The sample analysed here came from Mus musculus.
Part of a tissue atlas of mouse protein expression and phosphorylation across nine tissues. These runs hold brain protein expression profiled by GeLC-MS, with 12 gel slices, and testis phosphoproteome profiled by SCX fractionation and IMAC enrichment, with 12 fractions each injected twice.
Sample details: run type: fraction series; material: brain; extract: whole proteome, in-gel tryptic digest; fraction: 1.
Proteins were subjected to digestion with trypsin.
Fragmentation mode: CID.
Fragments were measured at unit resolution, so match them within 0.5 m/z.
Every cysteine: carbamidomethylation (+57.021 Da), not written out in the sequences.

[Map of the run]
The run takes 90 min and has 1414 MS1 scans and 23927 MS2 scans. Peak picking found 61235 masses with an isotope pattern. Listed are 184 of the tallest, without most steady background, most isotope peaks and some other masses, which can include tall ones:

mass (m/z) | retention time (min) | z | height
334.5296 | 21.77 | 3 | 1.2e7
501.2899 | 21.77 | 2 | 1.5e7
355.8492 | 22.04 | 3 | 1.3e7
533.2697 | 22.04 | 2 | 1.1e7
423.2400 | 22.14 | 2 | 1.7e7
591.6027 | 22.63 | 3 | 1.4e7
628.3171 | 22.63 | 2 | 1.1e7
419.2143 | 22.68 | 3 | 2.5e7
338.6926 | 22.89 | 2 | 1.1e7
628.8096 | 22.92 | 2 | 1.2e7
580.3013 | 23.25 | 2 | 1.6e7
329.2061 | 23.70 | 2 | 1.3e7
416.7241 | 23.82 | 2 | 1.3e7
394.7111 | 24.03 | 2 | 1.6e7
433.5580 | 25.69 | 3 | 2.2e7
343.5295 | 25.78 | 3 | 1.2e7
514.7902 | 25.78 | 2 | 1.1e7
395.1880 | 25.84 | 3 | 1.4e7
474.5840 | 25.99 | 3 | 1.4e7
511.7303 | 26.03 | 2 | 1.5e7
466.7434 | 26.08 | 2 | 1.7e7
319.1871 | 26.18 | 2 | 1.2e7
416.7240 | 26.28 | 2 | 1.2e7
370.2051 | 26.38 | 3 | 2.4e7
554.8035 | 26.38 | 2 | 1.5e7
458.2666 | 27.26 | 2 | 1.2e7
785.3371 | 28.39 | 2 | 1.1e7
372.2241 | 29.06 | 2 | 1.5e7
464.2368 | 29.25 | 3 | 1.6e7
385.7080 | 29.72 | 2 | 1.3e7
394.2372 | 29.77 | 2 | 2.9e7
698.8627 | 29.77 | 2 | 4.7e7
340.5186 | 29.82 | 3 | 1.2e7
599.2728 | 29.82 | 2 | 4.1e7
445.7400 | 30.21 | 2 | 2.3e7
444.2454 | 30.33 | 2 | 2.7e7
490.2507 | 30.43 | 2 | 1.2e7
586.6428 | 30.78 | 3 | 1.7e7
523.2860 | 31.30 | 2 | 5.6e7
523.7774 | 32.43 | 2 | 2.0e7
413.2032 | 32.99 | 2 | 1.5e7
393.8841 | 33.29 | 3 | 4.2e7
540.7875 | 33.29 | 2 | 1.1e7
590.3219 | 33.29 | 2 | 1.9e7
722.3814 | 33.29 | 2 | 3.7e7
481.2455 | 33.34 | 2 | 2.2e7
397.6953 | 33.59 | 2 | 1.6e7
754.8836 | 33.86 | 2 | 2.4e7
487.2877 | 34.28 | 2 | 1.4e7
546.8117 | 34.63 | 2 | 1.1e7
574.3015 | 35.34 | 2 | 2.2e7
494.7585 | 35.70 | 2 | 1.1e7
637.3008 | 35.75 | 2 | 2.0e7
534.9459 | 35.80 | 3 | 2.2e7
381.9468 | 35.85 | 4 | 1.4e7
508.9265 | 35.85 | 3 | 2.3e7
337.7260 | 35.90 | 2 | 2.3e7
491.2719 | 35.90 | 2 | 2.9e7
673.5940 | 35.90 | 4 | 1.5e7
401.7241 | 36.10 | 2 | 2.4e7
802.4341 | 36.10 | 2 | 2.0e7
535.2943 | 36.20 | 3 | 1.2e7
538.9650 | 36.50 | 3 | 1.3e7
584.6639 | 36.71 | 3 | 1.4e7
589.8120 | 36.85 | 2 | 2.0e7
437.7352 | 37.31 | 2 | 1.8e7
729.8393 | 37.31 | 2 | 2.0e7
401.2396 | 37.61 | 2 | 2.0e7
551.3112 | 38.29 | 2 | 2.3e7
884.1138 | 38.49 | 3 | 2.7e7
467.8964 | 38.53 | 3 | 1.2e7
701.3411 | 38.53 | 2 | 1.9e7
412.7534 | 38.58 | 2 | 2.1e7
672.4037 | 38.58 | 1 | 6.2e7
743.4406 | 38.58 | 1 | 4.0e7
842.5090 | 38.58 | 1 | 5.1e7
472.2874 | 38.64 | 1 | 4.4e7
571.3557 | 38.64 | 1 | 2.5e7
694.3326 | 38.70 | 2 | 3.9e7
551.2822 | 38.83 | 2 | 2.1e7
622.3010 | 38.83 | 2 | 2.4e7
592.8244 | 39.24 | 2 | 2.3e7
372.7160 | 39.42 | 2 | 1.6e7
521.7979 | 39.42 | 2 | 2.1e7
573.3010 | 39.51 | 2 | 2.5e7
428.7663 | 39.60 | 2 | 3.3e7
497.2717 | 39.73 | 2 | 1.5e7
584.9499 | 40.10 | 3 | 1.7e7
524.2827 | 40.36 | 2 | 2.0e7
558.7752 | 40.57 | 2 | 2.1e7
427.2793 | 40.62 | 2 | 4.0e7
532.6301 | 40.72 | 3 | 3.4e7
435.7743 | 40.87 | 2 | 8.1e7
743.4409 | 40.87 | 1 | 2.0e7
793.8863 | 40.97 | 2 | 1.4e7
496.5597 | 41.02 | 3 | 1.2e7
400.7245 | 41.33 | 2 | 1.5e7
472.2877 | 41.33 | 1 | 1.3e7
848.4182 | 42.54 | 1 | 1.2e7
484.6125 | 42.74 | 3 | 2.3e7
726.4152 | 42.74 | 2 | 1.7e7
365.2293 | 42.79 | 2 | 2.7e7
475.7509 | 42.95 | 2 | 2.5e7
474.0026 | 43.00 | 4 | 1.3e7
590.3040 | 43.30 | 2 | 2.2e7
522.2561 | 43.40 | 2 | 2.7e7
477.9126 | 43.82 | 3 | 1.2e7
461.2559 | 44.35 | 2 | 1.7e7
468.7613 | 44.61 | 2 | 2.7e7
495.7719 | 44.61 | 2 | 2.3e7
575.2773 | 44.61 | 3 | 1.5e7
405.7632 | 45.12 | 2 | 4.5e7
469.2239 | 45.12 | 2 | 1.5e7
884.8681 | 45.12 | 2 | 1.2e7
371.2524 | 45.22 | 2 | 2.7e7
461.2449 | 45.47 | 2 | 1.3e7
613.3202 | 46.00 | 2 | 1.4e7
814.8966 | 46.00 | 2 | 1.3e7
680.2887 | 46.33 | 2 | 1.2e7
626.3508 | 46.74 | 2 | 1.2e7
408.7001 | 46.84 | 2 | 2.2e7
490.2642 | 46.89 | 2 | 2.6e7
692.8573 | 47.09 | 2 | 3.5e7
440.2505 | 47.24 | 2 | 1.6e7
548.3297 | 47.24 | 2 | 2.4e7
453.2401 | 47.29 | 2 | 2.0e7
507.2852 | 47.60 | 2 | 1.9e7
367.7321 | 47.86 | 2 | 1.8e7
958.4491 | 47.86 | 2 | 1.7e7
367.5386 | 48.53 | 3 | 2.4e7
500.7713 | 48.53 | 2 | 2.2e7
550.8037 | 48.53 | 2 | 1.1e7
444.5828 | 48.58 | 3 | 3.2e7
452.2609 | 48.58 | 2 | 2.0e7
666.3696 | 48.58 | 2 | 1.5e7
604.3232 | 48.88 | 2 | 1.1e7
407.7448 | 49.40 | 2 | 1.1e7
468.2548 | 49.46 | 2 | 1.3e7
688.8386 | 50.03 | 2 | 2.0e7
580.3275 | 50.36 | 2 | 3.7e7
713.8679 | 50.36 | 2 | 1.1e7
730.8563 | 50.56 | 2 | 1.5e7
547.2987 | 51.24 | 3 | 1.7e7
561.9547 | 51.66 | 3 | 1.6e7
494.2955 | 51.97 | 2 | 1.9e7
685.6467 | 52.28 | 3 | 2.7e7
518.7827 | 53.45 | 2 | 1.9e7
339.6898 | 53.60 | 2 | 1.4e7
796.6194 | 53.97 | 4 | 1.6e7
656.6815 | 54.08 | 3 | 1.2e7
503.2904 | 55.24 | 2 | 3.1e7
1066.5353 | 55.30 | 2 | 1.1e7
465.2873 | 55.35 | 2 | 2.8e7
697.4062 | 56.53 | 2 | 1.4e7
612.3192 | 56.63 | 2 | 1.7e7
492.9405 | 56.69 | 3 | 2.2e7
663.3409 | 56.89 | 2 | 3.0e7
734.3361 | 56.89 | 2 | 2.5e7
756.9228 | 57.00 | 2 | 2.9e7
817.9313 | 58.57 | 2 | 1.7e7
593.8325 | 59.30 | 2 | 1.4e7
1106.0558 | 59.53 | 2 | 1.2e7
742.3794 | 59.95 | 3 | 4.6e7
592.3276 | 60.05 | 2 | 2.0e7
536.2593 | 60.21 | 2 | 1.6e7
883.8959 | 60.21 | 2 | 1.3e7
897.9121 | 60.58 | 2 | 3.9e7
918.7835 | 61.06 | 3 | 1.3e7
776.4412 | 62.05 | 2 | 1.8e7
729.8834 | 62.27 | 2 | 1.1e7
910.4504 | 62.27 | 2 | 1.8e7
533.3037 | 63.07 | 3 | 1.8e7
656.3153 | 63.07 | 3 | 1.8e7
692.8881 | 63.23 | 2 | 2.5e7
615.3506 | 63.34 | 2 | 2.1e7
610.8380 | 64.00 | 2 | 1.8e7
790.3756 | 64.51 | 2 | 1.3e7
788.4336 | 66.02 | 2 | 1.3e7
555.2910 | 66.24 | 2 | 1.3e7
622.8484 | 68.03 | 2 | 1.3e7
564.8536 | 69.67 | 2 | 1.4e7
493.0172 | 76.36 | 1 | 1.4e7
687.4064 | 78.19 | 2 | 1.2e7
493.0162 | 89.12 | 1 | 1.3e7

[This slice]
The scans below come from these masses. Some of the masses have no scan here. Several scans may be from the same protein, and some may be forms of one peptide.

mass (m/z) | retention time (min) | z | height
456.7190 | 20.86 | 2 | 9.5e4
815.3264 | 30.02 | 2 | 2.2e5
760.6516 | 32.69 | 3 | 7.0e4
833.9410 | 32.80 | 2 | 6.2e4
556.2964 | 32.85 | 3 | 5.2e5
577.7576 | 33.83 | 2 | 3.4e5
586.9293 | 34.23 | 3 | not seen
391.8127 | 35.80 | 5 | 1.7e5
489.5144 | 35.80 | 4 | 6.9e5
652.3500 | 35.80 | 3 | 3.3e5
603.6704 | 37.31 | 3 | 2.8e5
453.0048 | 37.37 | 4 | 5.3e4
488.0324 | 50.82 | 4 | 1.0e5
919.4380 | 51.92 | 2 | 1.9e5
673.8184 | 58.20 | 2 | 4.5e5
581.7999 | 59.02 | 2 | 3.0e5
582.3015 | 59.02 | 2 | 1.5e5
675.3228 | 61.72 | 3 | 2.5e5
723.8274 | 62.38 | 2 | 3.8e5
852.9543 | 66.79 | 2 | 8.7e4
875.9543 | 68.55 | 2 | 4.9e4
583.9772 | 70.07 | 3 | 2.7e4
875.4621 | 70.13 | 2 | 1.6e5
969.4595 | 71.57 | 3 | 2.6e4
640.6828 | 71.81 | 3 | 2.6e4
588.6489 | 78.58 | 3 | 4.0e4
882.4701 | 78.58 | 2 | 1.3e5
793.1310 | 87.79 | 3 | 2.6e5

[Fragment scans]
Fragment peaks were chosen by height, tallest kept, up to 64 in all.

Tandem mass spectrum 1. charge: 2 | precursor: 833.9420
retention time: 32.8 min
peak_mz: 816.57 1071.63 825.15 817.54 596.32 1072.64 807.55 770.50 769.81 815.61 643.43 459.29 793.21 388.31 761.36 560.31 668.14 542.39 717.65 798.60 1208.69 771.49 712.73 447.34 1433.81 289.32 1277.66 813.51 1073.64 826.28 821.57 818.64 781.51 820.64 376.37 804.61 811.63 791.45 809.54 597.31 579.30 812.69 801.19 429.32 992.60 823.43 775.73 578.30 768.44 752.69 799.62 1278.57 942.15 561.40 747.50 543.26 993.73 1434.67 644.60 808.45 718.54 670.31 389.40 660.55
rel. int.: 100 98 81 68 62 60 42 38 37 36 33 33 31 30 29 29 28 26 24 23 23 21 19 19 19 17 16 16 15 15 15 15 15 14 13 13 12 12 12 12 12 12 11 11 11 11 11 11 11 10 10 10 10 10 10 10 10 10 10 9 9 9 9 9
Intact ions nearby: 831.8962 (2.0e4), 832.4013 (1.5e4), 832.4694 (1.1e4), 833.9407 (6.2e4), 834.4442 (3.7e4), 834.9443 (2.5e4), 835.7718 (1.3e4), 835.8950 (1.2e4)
Fragment ions:
y11 1071.63
y12 +H 1208.69
y15^2 +DNT 769.81
b4 459.29
b5 +H 596.32
b9 992.60
b12 +TAL 1277.66
b14 +GV 1433.81
b5-18 578.30
b5-17 579.30
precursor-18^2 825.15
b5 M+1 597.31
y11 M+1 1072.64
b12 M+1 1278.57
b14 M+1 1434.67
Possible peptides:
  KDNTHPAEVTALGVSK 99%

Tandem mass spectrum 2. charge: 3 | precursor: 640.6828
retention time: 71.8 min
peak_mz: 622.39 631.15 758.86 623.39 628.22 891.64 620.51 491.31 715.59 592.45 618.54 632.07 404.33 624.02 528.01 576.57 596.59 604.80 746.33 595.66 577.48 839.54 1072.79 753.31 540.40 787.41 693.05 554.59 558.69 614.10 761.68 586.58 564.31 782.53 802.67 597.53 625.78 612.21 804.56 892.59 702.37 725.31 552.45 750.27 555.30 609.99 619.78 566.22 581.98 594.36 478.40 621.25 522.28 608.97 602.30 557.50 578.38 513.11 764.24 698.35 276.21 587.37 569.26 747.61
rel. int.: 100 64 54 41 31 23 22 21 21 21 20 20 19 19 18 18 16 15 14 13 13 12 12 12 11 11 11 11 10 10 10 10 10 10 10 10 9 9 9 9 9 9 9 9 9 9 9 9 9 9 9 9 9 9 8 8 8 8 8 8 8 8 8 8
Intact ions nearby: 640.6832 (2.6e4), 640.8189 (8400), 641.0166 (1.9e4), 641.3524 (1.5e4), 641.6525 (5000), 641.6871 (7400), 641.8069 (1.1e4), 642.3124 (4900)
Fragment ions:
y4 404.33
y5 +S 491.31
y12^2 624.02
b8^2 478.40
b9^2 +V 528.01
b10^2 +E 592.45
b12^2 +VF 715.59
b13^2 +S 758.86
b14^2 +G 787.41
y6-17 621.25
Possible peptides:
  RYLLQPIAVEVFSGDGR 90%

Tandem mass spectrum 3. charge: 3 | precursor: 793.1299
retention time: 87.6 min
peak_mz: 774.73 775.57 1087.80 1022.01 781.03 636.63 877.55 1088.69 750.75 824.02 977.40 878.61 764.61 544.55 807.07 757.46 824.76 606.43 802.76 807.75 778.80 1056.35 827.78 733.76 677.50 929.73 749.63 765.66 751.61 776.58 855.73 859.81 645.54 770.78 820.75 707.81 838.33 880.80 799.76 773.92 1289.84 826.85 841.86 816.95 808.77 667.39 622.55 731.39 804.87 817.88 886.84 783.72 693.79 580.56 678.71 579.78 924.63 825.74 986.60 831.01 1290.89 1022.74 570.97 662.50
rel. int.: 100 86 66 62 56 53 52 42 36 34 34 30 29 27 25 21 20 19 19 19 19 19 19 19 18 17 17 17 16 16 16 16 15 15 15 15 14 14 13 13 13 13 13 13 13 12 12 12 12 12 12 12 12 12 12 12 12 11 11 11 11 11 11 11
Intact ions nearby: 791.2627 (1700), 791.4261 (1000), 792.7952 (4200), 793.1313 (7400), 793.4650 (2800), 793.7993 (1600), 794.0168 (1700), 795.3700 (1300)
Fragment ions: -
Possible peptides: none found

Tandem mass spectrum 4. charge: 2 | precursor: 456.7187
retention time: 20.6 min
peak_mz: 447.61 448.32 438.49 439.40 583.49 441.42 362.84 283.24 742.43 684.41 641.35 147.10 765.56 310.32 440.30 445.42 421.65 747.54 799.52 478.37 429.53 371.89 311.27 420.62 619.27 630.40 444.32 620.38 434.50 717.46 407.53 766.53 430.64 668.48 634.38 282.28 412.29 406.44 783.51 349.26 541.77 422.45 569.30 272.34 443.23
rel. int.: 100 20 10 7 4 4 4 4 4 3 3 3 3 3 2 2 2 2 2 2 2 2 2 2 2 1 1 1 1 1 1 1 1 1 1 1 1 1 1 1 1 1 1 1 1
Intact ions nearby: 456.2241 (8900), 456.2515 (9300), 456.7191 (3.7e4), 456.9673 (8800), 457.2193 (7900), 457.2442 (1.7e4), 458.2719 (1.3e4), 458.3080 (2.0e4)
Fragment ions:
y1 +K 147.10
y5 641.35
y6 +T 742.43
y7 +G 799.52
y6-18^2 362.84
precursor-18^2 447.61
Possible peptides:
  LGTYESDK 99%

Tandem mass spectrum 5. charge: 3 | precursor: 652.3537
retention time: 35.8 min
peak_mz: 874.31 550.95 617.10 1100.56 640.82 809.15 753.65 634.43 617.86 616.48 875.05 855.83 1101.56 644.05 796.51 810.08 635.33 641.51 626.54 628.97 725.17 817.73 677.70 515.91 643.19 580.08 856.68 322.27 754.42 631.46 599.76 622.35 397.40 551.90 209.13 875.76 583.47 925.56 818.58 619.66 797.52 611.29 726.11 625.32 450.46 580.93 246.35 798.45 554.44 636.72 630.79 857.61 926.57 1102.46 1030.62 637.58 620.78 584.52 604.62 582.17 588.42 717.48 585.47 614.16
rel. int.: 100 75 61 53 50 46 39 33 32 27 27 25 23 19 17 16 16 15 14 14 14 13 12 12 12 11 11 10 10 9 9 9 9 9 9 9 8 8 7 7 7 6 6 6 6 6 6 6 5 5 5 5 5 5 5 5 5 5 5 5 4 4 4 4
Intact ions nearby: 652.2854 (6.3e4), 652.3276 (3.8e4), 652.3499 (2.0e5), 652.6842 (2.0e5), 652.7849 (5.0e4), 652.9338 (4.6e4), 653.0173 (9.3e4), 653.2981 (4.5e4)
Fragment ions:
y2 +AR 246.35
y7 796.51
y9 +PH 1030.62
y9^2 515.91
y13^2 725.17
y14^2 +G 753.65
y15^2 +Q 817.73
y16^2 +L 874.31
b2 +AH 209.13
b3 +L 322.27
b7 717.48
b9 +AH 925.56
b16^2 855.83
b12^2 or y17^3 628.97
y7 M+1 797.52
b9 M+1 926.57
Possible peptides:
  AHLQGPLAHPHPNPIEAR 90%

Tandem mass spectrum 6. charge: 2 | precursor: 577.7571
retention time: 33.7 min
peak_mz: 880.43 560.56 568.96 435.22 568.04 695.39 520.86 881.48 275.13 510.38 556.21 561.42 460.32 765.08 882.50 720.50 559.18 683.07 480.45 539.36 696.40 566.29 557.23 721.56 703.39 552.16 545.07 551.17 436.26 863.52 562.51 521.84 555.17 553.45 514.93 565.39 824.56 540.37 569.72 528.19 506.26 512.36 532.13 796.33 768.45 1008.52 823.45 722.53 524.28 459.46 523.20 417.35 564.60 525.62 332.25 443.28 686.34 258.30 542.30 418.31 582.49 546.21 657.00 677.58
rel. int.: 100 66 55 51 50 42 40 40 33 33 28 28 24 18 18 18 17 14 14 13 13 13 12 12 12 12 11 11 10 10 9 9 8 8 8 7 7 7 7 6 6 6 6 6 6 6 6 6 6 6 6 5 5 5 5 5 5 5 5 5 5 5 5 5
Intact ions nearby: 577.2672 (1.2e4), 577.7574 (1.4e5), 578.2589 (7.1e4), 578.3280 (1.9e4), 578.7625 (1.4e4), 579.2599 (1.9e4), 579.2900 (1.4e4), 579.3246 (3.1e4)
Fragment ions:
y3 +CQK 435.22
y5 +LF 695.39
y6 +Q 823.45
y7 +G 880.43
y8^2 +C 520.86
b3 +NCG 332.25
b4 +Q 460.32
b6 +LF 720.50
b8 +CQ 1008.52
b5-18 555.17
b5-17 556.21
b6-17 703.39
b2 or y2 275.13
precursor-18^2 568.96
y3 M+1 436.26
b5-17 M+1 557.23
y5 M+1 696.40
y7 M+1 881.48
Possible peptides:
  NCGQLFCQK 99%

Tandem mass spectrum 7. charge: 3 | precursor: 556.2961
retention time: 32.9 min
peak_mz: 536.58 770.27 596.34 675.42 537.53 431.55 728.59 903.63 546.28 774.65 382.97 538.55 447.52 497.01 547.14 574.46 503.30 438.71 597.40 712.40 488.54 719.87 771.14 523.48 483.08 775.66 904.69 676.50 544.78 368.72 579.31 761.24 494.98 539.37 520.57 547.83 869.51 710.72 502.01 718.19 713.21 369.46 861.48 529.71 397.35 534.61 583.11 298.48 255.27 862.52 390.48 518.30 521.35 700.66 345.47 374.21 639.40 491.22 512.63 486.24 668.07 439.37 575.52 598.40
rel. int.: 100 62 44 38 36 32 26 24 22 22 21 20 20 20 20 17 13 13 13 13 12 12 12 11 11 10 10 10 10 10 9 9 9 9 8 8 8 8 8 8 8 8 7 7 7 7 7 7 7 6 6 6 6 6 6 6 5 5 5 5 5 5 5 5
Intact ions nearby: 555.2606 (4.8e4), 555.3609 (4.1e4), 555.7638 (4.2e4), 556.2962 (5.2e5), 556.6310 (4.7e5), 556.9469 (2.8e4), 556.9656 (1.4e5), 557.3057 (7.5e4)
Fragment ions:
y4 390.48
y5 +L 503.30
y6 +A 574.46
y7 +T 675.42
y8 +V 774.65
y9 +E 903.63
y11^2 +PA 536.58
y14^2 +NTH 712.40
y15^2 +D 770.27
b5 596.34
b7^2 +PA 382.97
b8^2 +E 447.52
b9^2 +V 497.01
b11^2 +TA 583.11
b12^2 +L 639.40
b13^2 +G 668.07
b5-17 579.31
b15^2 or y15-18^2 761.24
y6 M+1 575.52
b5 M+1 597.40
y7 M+1 676.50
y8 M+1 775.66
y9 M+1 904.69
Possible peptides:
  KDNTHPAEVTALGVSK 99%

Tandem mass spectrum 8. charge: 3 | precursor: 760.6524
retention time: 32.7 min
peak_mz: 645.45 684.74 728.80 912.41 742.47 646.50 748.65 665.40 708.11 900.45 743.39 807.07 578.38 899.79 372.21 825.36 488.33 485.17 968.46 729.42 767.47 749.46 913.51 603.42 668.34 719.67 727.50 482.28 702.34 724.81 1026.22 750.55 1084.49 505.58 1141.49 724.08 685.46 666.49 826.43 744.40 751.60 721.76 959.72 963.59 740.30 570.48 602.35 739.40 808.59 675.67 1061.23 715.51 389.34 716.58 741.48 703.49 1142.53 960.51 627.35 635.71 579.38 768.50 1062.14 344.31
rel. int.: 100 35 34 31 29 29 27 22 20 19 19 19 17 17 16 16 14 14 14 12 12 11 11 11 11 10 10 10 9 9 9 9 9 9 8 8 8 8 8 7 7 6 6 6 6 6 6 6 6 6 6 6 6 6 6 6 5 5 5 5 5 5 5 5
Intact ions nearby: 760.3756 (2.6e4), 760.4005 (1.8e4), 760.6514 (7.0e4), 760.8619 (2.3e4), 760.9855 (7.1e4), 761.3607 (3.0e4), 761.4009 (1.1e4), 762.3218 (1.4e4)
Fragment ions:
y5 578.38
y6 +S 665.40
y7 +C 825.36
y8 +S 912.41
y10 +GD 1084.49
y11 +G 1141.49
y15^2 807.07
y17^2 +HW 968.46
y18^2 +D 1026.22
y19^3 +A 708.11
b5 482.28
b6 +W 668.34
b7 +V 767.47
b10^2 +KDE 570.48
b14^2 728.80
b15^2 +C 808.59
y3-17 344.31
a7 739.40
b13^2 or y18^3 684.74
y5 M+1 579.38
y6 M+1 666.49
b7 M+1 768.50
y7 M+1 826.43
y8 M+1 913.51
y11 M+1 1142.53
Possible peptides:
  SAADHWVKDEGGDSCSGCSVR 99%

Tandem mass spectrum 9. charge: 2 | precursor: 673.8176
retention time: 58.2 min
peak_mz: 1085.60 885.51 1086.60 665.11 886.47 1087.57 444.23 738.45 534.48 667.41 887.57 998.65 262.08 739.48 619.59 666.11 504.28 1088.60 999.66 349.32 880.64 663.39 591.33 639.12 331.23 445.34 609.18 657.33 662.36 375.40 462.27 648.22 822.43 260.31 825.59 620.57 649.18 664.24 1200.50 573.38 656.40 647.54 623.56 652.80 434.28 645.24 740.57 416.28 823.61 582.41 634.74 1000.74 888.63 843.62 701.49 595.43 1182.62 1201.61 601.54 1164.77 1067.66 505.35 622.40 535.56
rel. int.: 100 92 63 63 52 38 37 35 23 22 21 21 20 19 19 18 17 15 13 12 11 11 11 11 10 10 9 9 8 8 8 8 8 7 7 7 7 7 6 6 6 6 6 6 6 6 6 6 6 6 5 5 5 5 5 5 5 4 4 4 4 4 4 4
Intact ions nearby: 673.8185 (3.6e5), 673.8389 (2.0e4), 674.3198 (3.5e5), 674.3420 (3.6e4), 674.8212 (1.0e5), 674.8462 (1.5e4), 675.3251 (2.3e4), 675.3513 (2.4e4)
Fragment ions:
y2 +IK 260.31
y3 +D 375.40
y4 +E 504.28
y5 +Y 667.41
y6 +A 738.45
y7 +F 885.51
y8 +I 998.65
y9 +S 1085.60
y10^2 +C 623.56
b2 +TC 262.08
b3 +S 349.32
b4 +I 462.27
b5 +F 609.18
b7 +AY 843.62
b10 +EDI 1200.50
y9-18 1067.66
y9-18^2 534.48
b3-18 331.23
b4-18 444.23
b5-18 591.33
b6-18 662.36
b7-18 825.59
b10-18 1182.62
a4 434.28
precursor-18^2 665.11
b4-18 M+1 445.34
y4 M+1 505.35
y6 M+1 739.48
y7 M+1 886.47
y8 M+1 999.66
y9 M+1 1086.60
b10 M+1 1201.61
Possible peptides:
  TCSIFAYEDIK 99%

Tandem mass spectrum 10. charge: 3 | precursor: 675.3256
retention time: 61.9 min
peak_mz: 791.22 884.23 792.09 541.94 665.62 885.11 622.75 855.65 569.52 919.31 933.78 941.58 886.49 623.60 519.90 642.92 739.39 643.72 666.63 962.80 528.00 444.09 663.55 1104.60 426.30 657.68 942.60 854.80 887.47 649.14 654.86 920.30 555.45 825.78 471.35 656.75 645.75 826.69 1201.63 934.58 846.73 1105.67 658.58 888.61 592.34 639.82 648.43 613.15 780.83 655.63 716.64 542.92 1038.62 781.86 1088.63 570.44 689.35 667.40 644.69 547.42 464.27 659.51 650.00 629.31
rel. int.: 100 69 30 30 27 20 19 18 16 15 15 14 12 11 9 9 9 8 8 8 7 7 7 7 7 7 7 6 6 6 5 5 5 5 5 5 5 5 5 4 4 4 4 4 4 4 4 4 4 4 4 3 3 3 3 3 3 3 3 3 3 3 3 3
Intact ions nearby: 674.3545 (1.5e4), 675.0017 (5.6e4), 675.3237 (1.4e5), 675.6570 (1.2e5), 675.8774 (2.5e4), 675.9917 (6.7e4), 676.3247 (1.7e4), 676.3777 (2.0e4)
Fragment ions:
y4 464.27
y5 +Q 592.34
y6 +F 739.39
y7 +F 886.49
y9^2 +PV 541.94
y16^2 919.31
b9 941.58
b9^2 471.35
b10 +P 1038.62
b10^2 519.90
b11^2 +V 569.52
b12^2 +F 642.92
b13^2 +F 716.64
y7 M+1 887.47
b9 M+1 942.60
Possible peptides:
  VSEGPRPFAPVFFQSDDK picked at isotope +1 45%
  VSEGPRPFAPVFFQ[+0.9840]SDDK 20%
  other 35%
Either deamidation, or the instrument picked a heavier isotope.

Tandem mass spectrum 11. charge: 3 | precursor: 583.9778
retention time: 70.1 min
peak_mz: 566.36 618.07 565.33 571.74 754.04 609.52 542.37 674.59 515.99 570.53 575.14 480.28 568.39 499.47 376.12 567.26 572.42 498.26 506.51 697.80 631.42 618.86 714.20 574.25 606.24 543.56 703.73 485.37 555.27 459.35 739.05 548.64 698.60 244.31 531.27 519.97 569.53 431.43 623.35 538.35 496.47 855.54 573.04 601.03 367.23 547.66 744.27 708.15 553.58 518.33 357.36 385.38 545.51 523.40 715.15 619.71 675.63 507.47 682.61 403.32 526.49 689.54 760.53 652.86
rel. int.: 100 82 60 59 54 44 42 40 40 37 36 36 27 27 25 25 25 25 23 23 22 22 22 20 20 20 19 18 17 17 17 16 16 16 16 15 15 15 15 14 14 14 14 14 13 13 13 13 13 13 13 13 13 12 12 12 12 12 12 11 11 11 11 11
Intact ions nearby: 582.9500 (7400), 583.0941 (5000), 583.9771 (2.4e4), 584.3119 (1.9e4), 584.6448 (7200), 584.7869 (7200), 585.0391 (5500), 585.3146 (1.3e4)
Fragment ions:
y2 +PK 244.31
y3 +I 357.36
y4 +Q 485.37
y5 +G 542.37
y6 +F 689.54
y8^2 +NN 459.35
y9^2 +I 515.99
y11^2 +GF 618.07
y12^2 +I 674.59
y14^2 +AT 760.53
b4 403.32
b10^2 531.27
b14^2 754.04
b5-18 498.26
b6-18 555.27
y5 M+1 543.56
Possible peptides:
  ETATIGFINNFGQIPK 99%

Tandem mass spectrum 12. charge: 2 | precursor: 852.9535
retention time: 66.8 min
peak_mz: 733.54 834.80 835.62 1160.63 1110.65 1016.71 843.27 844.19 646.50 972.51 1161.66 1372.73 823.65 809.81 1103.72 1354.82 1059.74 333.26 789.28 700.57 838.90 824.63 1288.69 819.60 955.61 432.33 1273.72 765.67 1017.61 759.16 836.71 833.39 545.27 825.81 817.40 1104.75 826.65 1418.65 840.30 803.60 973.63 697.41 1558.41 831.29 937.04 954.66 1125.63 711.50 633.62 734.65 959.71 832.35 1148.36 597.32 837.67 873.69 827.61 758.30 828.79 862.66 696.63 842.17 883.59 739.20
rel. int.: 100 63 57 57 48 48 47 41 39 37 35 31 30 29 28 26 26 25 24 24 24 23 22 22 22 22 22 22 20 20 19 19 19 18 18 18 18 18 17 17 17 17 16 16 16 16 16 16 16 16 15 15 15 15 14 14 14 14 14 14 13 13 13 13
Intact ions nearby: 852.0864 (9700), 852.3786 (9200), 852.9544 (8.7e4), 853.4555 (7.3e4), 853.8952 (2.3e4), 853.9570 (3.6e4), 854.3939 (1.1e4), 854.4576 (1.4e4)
Fragment ions:
y3 +GEK 333.26
y4 +V 432.33
y6 +TL 646.50
y7 +S 733.54
y9 +LL 959.71
y10 +G 1016.71
y11 +S 1103.72
y13 +QG 1288.69
y15^2 +VE 759.16
b10 972.51
b11 +S 1059.74
b13 +TL 1273.72
b14 +V 1372.73
b10-18 954.66
b10-17 955.61
b14-18 1354.82
b5 or y5 545.27
y12 or b12 1160.63
y7 M+1 734.65
b10 M+1 973.63
y10 M+1 1017.61
y11 M+1 1104.75
Possible peptides:
  TSVEQGSGLLSTLVGEK 99%

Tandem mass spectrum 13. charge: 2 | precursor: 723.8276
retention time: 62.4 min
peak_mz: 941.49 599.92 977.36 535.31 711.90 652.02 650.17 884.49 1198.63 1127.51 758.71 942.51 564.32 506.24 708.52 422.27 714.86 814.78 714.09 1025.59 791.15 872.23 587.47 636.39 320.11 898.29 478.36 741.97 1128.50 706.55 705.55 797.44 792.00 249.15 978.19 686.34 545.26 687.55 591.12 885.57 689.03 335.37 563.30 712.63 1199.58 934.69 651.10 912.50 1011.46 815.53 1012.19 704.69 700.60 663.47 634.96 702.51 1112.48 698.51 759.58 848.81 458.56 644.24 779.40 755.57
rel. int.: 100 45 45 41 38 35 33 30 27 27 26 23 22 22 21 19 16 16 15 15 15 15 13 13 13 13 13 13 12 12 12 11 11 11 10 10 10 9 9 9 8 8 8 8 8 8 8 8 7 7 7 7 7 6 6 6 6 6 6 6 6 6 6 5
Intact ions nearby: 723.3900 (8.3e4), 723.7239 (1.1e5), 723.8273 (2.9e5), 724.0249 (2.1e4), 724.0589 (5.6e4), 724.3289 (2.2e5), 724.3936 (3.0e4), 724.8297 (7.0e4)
Fragment ions:
y3 +SCR 422.27
y4 +L 535.31
y5 +D 650.17
y7 +YA 884.49
y8 +G 941.49
y9 +W 1127.51
y9^2 564.32
y10 +A 1198.63
y10^2 599.92
b2 +TF 249.15
b3 +A 320.11
b4 +W 506.24
b5 +G 563.30
b7 +YA 797.44
b8 +D 912.50
b9 +L 1025.59
b10 +S 1112.48
b5-18 545.26
b7-18 779.40
a4 478.36
precursor-18^2 714.86
y5 M+1 651.10
y7 M+1 885.57
y8 M+1 942.51
y9 M+1 1128.50
y10 M+1 1199.58
Possible peptides:
  TFAWGYADLSCR 99%

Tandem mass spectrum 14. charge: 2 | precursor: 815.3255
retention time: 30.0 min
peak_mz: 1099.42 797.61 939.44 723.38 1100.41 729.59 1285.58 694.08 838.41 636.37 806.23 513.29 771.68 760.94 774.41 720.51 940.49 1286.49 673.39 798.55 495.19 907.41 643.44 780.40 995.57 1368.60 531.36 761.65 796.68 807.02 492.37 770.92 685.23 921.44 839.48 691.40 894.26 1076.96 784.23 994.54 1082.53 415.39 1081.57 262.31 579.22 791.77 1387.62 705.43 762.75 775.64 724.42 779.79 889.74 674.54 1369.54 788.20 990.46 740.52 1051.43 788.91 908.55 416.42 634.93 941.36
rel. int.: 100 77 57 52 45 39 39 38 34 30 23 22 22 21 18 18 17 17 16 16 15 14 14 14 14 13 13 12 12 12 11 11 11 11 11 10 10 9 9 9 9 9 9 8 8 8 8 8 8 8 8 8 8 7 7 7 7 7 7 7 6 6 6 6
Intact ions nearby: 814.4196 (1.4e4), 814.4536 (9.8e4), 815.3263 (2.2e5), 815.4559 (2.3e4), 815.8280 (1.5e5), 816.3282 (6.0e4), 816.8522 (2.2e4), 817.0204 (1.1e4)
Fragment ions:
y2 +SR 262.31
y4 +DD 492.37
y5 +S 579.22
y6 +G 636.37
y7 +S 723.38
y8 +D 838.41
y9 +T 939.44
y10 +C 1099.42
y11 +W 1285.58
y11^2 643.44
y12^2 +T 694.08
y13^2 +A 729.59
y14^2 +T 779.79
b5 531.36
b6 +C 691.40
b8 +TD 907.41
b9 +S 994.54
b10 +G 1051.43
b13 +SDD 1368.60
y7-18 705.43
y9-18 921.44
y10-17 1082.53
y13-18^2 720.51
y14-18^2 770.92
b5-18 513.29
b6-18 673.39
b7-18 774.41
precursor-18^2 806.23
b6-18 M+1 674.54
y7 M+1 724.42
y8 M+1 839.48
b8 M+1 908.55
y9 M+1 940.49
y10 M+1 1100.41
y11 M+1 1286.49
Possible peptides:
  ATATWCTDSGSDDSR 99%

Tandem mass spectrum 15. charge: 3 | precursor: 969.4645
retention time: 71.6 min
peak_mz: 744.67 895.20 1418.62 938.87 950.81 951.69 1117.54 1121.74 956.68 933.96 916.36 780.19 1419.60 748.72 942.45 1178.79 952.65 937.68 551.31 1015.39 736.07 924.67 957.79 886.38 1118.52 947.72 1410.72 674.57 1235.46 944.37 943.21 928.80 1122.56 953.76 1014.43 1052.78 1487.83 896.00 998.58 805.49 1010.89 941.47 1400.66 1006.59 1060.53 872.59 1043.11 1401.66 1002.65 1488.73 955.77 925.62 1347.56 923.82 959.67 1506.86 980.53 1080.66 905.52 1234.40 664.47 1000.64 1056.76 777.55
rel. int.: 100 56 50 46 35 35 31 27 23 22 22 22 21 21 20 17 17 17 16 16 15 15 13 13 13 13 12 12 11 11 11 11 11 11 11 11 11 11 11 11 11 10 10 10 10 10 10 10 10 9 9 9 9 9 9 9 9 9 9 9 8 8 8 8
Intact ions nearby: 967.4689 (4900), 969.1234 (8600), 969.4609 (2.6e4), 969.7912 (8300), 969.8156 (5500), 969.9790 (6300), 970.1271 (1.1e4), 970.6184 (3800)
Fragment ions: -
Possible peptides: unidentified

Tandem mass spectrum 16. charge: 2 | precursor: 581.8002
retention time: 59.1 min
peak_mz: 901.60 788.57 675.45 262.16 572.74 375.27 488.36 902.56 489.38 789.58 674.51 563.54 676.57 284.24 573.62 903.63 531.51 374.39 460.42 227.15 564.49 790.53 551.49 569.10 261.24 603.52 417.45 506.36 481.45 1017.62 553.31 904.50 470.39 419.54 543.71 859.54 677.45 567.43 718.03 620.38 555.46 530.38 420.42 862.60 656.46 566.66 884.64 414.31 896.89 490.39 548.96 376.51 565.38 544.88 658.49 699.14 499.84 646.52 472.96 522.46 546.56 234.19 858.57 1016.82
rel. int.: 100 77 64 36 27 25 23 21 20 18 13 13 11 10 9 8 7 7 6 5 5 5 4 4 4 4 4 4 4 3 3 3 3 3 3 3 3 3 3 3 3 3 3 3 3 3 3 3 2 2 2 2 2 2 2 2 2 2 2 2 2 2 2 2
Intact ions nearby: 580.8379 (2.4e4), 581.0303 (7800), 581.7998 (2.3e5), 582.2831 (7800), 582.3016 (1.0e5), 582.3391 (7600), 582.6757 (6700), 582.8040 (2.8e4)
Fragment ions:
y2 +NK 261.24
y3 +L 374.39
y4 +D 489.38
y5 +W 675.45
y6 +I 788.57
y7 +I 901.60
b2 +TC 262.16
b3 +I 375.27
b4 +I 488.36
b5 +W 674.51
b7 +DL 902.56
y5-17 658.49
b4-18 470.39
b5-18 656.46
a2 234.19
precursor-18^2 572.74
y4 M+1 490.39
y5 M+1 676.57
y6 M+1 789.58
b7 M+1 903.63
Possible peptides:
  TCIIWDLNK 99%

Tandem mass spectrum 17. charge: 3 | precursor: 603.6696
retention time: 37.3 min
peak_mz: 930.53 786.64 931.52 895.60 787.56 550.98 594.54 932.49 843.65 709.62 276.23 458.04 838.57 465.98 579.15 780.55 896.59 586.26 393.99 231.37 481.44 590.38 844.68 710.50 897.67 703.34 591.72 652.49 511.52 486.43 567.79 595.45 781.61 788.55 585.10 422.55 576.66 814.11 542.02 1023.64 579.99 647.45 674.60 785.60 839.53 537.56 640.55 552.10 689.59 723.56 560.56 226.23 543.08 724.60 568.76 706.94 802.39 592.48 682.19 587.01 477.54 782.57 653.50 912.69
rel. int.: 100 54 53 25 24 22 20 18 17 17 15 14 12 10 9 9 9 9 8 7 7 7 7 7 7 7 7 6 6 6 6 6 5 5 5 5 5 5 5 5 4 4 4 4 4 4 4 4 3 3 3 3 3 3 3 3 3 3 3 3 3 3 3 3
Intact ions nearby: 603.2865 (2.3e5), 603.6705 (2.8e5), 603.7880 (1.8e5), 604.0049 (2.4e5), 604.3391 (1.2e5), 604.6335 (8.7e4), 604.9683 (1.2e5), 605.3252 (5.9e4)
Fragment ions:
y2 +EK 276.23
y6 786.64
y7 +G 843.65
y9^2 +AG 486.43
y10^2 +E 550.98
y11^2 +A 586.26
b7 709.62
b8 +E 838.57
b11 +AGG 1023.64
b7 M+1 710.50
y6 M+1 787.56
b8 M+1 839.53
y7 M+1 844.68
Possible peptides:
  KGRKPAAEAGGAWRPEK 85%
  other 15%

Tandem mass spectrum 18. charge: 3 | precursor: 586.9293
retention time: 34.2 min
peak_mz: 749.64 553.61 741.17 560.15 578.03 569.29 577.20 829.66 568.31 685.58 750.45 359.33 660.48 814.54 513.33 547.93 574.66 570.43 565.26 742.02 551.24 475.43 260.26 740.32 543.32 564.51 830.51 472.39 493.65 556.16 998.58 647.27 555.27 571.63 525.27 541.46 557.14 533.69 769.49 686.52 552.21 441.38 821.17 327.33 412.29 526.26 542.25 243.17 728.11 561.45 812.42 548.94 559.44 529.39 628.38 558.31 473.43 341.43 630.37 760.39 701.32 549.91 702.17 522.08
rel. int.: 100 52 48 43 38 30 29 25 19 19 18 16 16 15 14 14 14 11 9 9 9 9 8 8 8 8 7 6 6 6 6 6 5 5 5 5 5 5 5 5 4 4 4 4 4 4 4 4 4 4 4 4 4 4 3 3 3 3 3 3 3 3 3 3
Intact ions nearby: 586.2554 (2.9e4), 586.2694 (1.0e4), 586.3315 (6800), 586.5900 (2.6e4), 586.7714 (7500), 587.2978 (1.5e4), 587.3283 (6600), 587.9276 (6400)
Fragment ions:
y4 569.29
y6 +SL 769.49
y9^2 +CYY 628.38
y10^2 +N 685.58
y11^2 +Q 749.64
y12^2 +C 829.66
y12^3 553.61
b2 +VC 260.26
y4-18 551.24
y11-18^2 740.32
y4 M+1 570.43
Possible peptides:
  VCQNCYYSLQHER picked at isotope +2 80%
  VCQN[+0.9840]CYYSLQHER picked at isotope +1 5%
Either deamidation, or the instrument picked a heavier isotope.

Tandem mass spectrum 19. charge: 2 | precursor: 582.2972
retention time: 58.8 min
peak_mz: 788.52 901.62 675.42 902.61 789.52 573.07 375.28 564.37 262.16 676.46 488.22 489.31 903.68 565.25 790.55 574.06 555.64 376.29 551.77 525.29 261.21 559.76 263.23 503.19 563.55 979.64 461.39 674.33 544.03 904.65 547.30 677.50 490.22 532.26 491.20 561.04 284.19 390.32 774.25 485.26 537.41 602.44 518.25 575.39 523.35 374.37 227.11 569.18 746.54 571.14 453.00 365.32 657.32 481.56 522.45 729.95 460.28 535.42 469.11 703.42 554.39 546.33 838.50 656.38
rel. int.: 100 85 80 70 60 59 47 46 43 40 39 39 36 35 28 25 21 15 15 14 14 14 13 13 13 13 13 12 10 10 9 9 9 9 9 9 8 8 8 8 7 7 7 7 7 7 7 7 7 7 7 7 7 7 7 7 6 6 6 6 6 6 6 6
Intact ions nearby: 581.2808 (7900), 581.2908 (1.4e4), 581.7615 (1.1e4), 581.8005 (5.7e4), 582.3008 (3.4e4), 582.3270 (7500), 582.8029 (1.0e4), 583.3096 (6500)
Fragment ions:
y2 +NK 261.21
y3 +L 374.37
y4 +D 489.31
y5 +W 675.42
y6 +I 788.52
y7 +I 901.62
b2 +TC 262.16
b3 +I 375.28
b4 +I 488.22
b5 +W 674.33
b5-18 656.38
a4 460.28
precursor-18^2 573.07
b3 M+1 376.29
y4 M+1 490.22
y5 M+1 676.46
Possible peptides:
  TCIIWDLNK picked at isotope +1 90%

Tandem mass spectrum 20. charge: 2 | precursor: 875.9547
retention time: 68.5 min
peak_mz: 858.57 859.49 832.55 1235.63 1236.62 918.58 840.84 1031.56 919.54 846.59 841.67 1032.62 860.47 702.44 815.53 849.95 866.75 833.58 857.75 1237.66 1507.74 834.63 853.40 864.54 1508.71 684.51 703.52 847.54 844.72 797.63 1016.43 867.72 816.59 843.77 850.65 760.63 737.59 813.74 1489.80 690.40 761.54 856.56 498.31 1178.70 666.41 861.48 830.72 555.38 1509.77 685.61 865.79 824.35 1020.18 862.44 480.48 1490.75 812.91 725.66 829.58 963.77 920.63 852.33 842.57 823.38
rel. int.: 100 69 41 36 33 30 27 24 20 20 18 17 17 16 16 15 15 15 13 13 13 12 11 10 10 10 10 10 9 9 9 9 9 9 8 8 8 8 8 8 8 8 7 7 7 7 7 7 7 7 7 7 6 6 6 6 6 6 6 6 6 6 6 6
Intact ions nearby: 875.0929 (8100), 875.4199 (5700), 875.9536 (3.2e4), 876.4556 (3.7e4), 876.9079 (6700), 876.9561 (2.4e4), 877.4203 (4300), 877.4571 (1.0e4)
Fragment ions:
y6 690.40
y8 +NN 918.58
y9 +I 1031.56
y10 +F 1178.70
y11 +G 1235.63
b14 1507.74
b5-18 498.31
b6-18 555.38
b7-18 702.44
b8-18 815.53
b14-18 1489.80
b8-18 M+1 816.59
y8 M+1 919.54
y9 M+1 1032.62
y11 M+1 1236.62
b14 M+1 1508.71
Possible peptides:
  ETATIGFINNFGQ[+0.9840]IPK 40%
  ETATIGFINN[+0.9840]FGQIPK 30%
  ETATIGFIN[+0.9840]NFGQIPK 15%
Positional isomers that this scan does not fully resolve.

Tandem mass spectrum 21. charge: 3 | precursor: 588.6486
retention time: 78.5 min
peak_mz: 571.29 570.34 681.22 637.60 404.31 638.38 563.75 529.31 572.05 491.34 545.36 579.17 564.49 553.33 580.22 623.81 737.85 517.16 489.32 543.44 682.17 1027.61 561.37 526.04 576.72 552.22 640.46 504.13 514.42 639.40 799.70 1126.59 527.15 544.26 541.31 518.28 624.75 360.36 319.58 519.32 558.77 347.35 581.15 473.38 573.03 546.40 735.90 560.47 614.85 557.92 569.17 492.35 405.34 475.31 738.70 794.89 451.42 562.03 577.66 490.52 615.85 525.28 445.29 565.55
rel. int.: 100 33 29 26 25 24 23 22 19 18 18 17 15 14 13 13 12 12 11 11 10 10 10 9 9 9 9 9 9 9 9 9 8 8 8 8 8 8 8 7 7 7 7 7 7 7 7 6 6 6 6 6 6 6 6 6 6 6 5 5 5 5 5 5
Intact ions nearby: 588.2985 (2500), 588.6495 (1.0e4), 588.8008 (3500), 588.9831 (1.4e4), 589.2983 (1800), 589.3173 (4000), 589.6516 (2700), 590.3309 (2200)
Relative to scan 2, the neutral mass is about 156.10 Da lighter. Shared peaks include that scan's y4, y5 and y12^2. Shifted by that mass, divided by the ion's charge: scan 2's b10^2 to 514.42 (b9^2 here), b12^2 to 637.60 (b11^2 here), b13^2 to 681.22 (b12^2 here).
Fragment ions:
y3 +DGR 347.35
y4 +G 404.31
y5 +S 491.34
y6 +F 638.38
y12^2 623.81
b7 799.70
b9 +VE 1027.61
b9^2 514.42
b11^2 +VF 637.60
b12^2 +S 681.22
y5-18 473.38
y4 M+1 405.34
y5 M+1 492.35
y6 M+1 639.40
Possible peptides:
  YLLQPIAVEVFSGDGR 99%

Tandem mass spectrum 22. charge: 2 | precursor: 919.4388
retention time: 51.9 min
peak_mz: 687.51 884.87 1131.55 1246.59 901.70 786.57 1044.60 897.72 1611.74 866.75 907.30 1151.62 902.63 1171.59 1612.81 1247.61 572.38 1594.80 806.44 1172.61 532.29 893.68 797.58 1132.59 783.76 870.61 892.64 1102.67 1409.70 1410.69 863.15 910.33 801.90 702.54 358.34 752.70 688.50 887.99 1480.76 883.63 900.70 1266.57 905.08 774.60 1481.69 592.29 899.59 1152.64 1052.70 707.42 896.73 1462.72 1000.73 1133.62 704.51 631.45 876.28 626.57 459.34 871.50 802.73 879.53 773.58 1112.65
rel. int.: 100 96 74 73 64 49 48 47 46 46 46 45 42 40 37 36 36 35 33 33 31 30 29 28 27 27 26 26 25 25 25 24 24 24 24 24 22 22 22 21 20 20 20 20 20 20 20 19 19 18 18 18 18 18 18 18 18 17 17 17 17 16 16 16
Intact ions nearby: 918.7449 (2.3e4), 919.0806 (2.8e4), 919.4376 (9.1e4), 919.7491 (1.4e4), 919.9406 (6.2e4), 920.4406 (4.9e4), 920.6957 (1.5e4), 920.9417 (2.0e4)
Fragment ions:
y3 +NPK 358.34
y4 +T 459.34
y5 +L 572.38
y6 +D 687.51
y7 +V 786.57
y9 +EE 1044.60
y10 +S 1131.55
y11 +D 1246.59
y12 +Y 1409.70
y14 +SD 1611.74
y14^2 806.44
y15^2 +L 863.15
b5 592.29
b6 +D 707.42
b10 1151.62
b11 +D 1266.57
b13 +LT 1480.76
b14 +N 1594.80
y14-18^2 797.58
b13-18 1462.72
precursor-18^2 910.33
y6 M+1 688.50
y10 M+1 1132.59
b10 M+1 1152.64
y11 M+1 1247.61
y12 M+1 1410.69
b13 M+1 1481.69
y14 M+1 1612.81
Possible peptides:
  ILSDYDSEEVDLTNPK 99%

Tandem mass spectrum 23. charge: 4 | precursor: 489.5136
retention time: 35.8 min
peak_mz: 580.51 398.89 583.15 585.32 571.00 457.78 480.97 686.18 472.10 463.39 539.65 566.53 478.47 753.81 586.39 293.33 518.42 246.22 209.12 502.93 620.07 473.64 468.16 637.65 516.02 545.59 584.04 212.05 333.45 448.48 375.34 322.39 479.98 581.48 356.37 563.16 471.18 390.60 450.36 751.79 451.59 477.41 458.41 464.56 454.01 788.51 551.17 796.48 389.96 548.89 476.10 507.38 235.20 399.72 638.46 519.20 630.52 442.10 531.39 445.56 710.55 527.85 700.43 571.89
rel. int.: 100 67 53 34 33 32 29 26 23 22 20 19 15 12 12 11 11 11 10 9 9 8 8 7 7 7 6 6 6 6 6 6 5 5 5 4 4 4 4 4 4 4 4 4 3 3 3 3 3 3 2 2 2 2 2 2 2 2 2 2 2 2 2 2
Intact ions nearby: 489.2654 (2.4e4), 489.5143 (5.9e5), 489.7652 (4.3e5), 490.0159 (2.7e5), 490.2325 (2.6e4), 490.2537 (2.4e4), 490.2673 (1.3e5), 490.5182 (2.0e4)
Same neutral mass as scan 5, in a different charge state and at about the same time. Recurring here: scan 5's b2, y2, y7 and y14^2.
Fragment ions:
y2 +AR 246.22
y3 +E 375.34
y5 +PI 585.32
y5^2 293.33
y7 +PN 796.48
y7^2 398.89
y14^2 753.81
y16^3 +LQ 583.15
b2 +AH 209.12
b4 +LQ 450.36
b8 788.51
b9^2 +H 463.39
b11^2 +PH 580.51
b13^2 +PN 686.18
b13^3 457.78
b16^3 +PIE 571.00
b10-18^2 or y14^3 502.93
y11^2 or b12-18^2 620.07
y5 M+1 586.39
Possible peptides:
  AHLQGPLAHPHPNPIEAR 99%

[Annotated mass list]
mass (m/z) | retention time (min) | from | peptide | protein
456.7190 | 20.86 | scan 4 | LGTYESDK | Wdfy3
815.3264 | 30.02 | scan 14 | ATATWCTDSGSDDSR | Wdfy3
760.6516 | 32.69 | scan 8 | SAADHWVKDEGGDSCSGCSVR | Wdfy3
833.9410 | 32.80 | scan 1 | KDNTHPAEVTALGVSK | Wdfy3
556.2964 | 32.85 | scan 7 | KDNTHPAEVTALGVSK | Wdfy3
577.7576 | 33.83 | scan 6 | NCGQLFCQK | Wdfy3
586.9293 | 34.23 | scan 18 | VCQNCYYSLQHER picked at isotope +2 (uncertain) | Wdfy3
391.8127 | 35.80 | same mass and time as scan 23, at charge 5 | AHLQGPLAHPHPNPIEAR | Wdfy3
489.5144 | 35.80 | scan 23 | AHLQGPLAHPHPNPIEAR | Wdfy3
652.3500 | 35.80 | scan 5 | AHLQGPLAHPHPNPIEAR | Wdfy3
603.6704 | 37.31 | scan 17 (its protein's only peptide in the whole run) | KGRKPAAEAGGAWRPEK | Apc2 (rests on one peptide)
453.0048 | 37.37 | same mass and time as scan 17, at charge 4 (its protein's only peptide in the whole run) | KGRKPAAEAGGAWRPEK | Apc2 (rests on one peptide)
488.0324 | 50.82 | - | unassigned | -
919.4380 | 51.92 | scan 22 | ILSDYDSEEVDLTNPK | Wdfy3
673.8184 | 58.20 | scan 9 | TCSIFAYEDIK | Wdfy3
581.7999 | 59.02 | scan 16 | TCIIWDLNK | Wdfy3
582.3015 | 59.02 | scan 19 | TCIIWDLNK picked at isotope +1 | Wdfy3
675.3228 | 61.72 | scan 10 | VSEGPRPFAPVFFQSDDK picked at isotope +1 (only a guess) | Map2, if the peptide is right
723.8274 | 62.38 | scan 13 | TFAWGYADLSCR | Wdfy3
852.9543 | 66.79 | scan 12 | TSVEQGSGLLSTLVGEK | Wdfy3
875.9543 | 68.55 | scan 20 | ETATIGFINNFGQ[+0.9840]IPK (site uncertain) | Wdfy3
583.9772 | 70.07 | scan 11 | ETATIGFINNFGQIPK | Wdfy3
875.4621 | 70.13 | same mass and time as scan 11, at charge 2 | ETATIGFINNFGQIPK | Wdfy3
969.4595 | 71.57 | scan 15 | unassigned | -
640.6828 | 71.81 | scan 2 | RYLLQPIAVEVFSGDGR | Wdfy3
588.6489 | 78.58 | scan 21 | YLLQPIAVEVFSGDGR | Wdfy3
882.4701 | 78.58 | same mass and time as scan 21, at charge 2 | YLLQPIAVEVFSGDGR | Wdfy3
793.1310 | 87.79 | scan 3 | unassigned | -

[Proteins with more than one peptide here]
- Scans 1, 2, 4, 5, 6, 7, 8, 9, 11, 12, 13, 14, 16, 18, 19, 20, 21, 22 and 23: 15 peptides of WD repeat and FYVE domain-containing protein 3 (Wdfy3, Q6VNB8). These scans cover residues 2587-2597, 2603-2619, 2658-2674, 2714-2729, 2933-2948, 3031-3050, 3132-3140, 3300-3314, 3340-3357, 3387-3402, 3428-3448, 3460-3468 and 3487-3499 of its 3508 residues.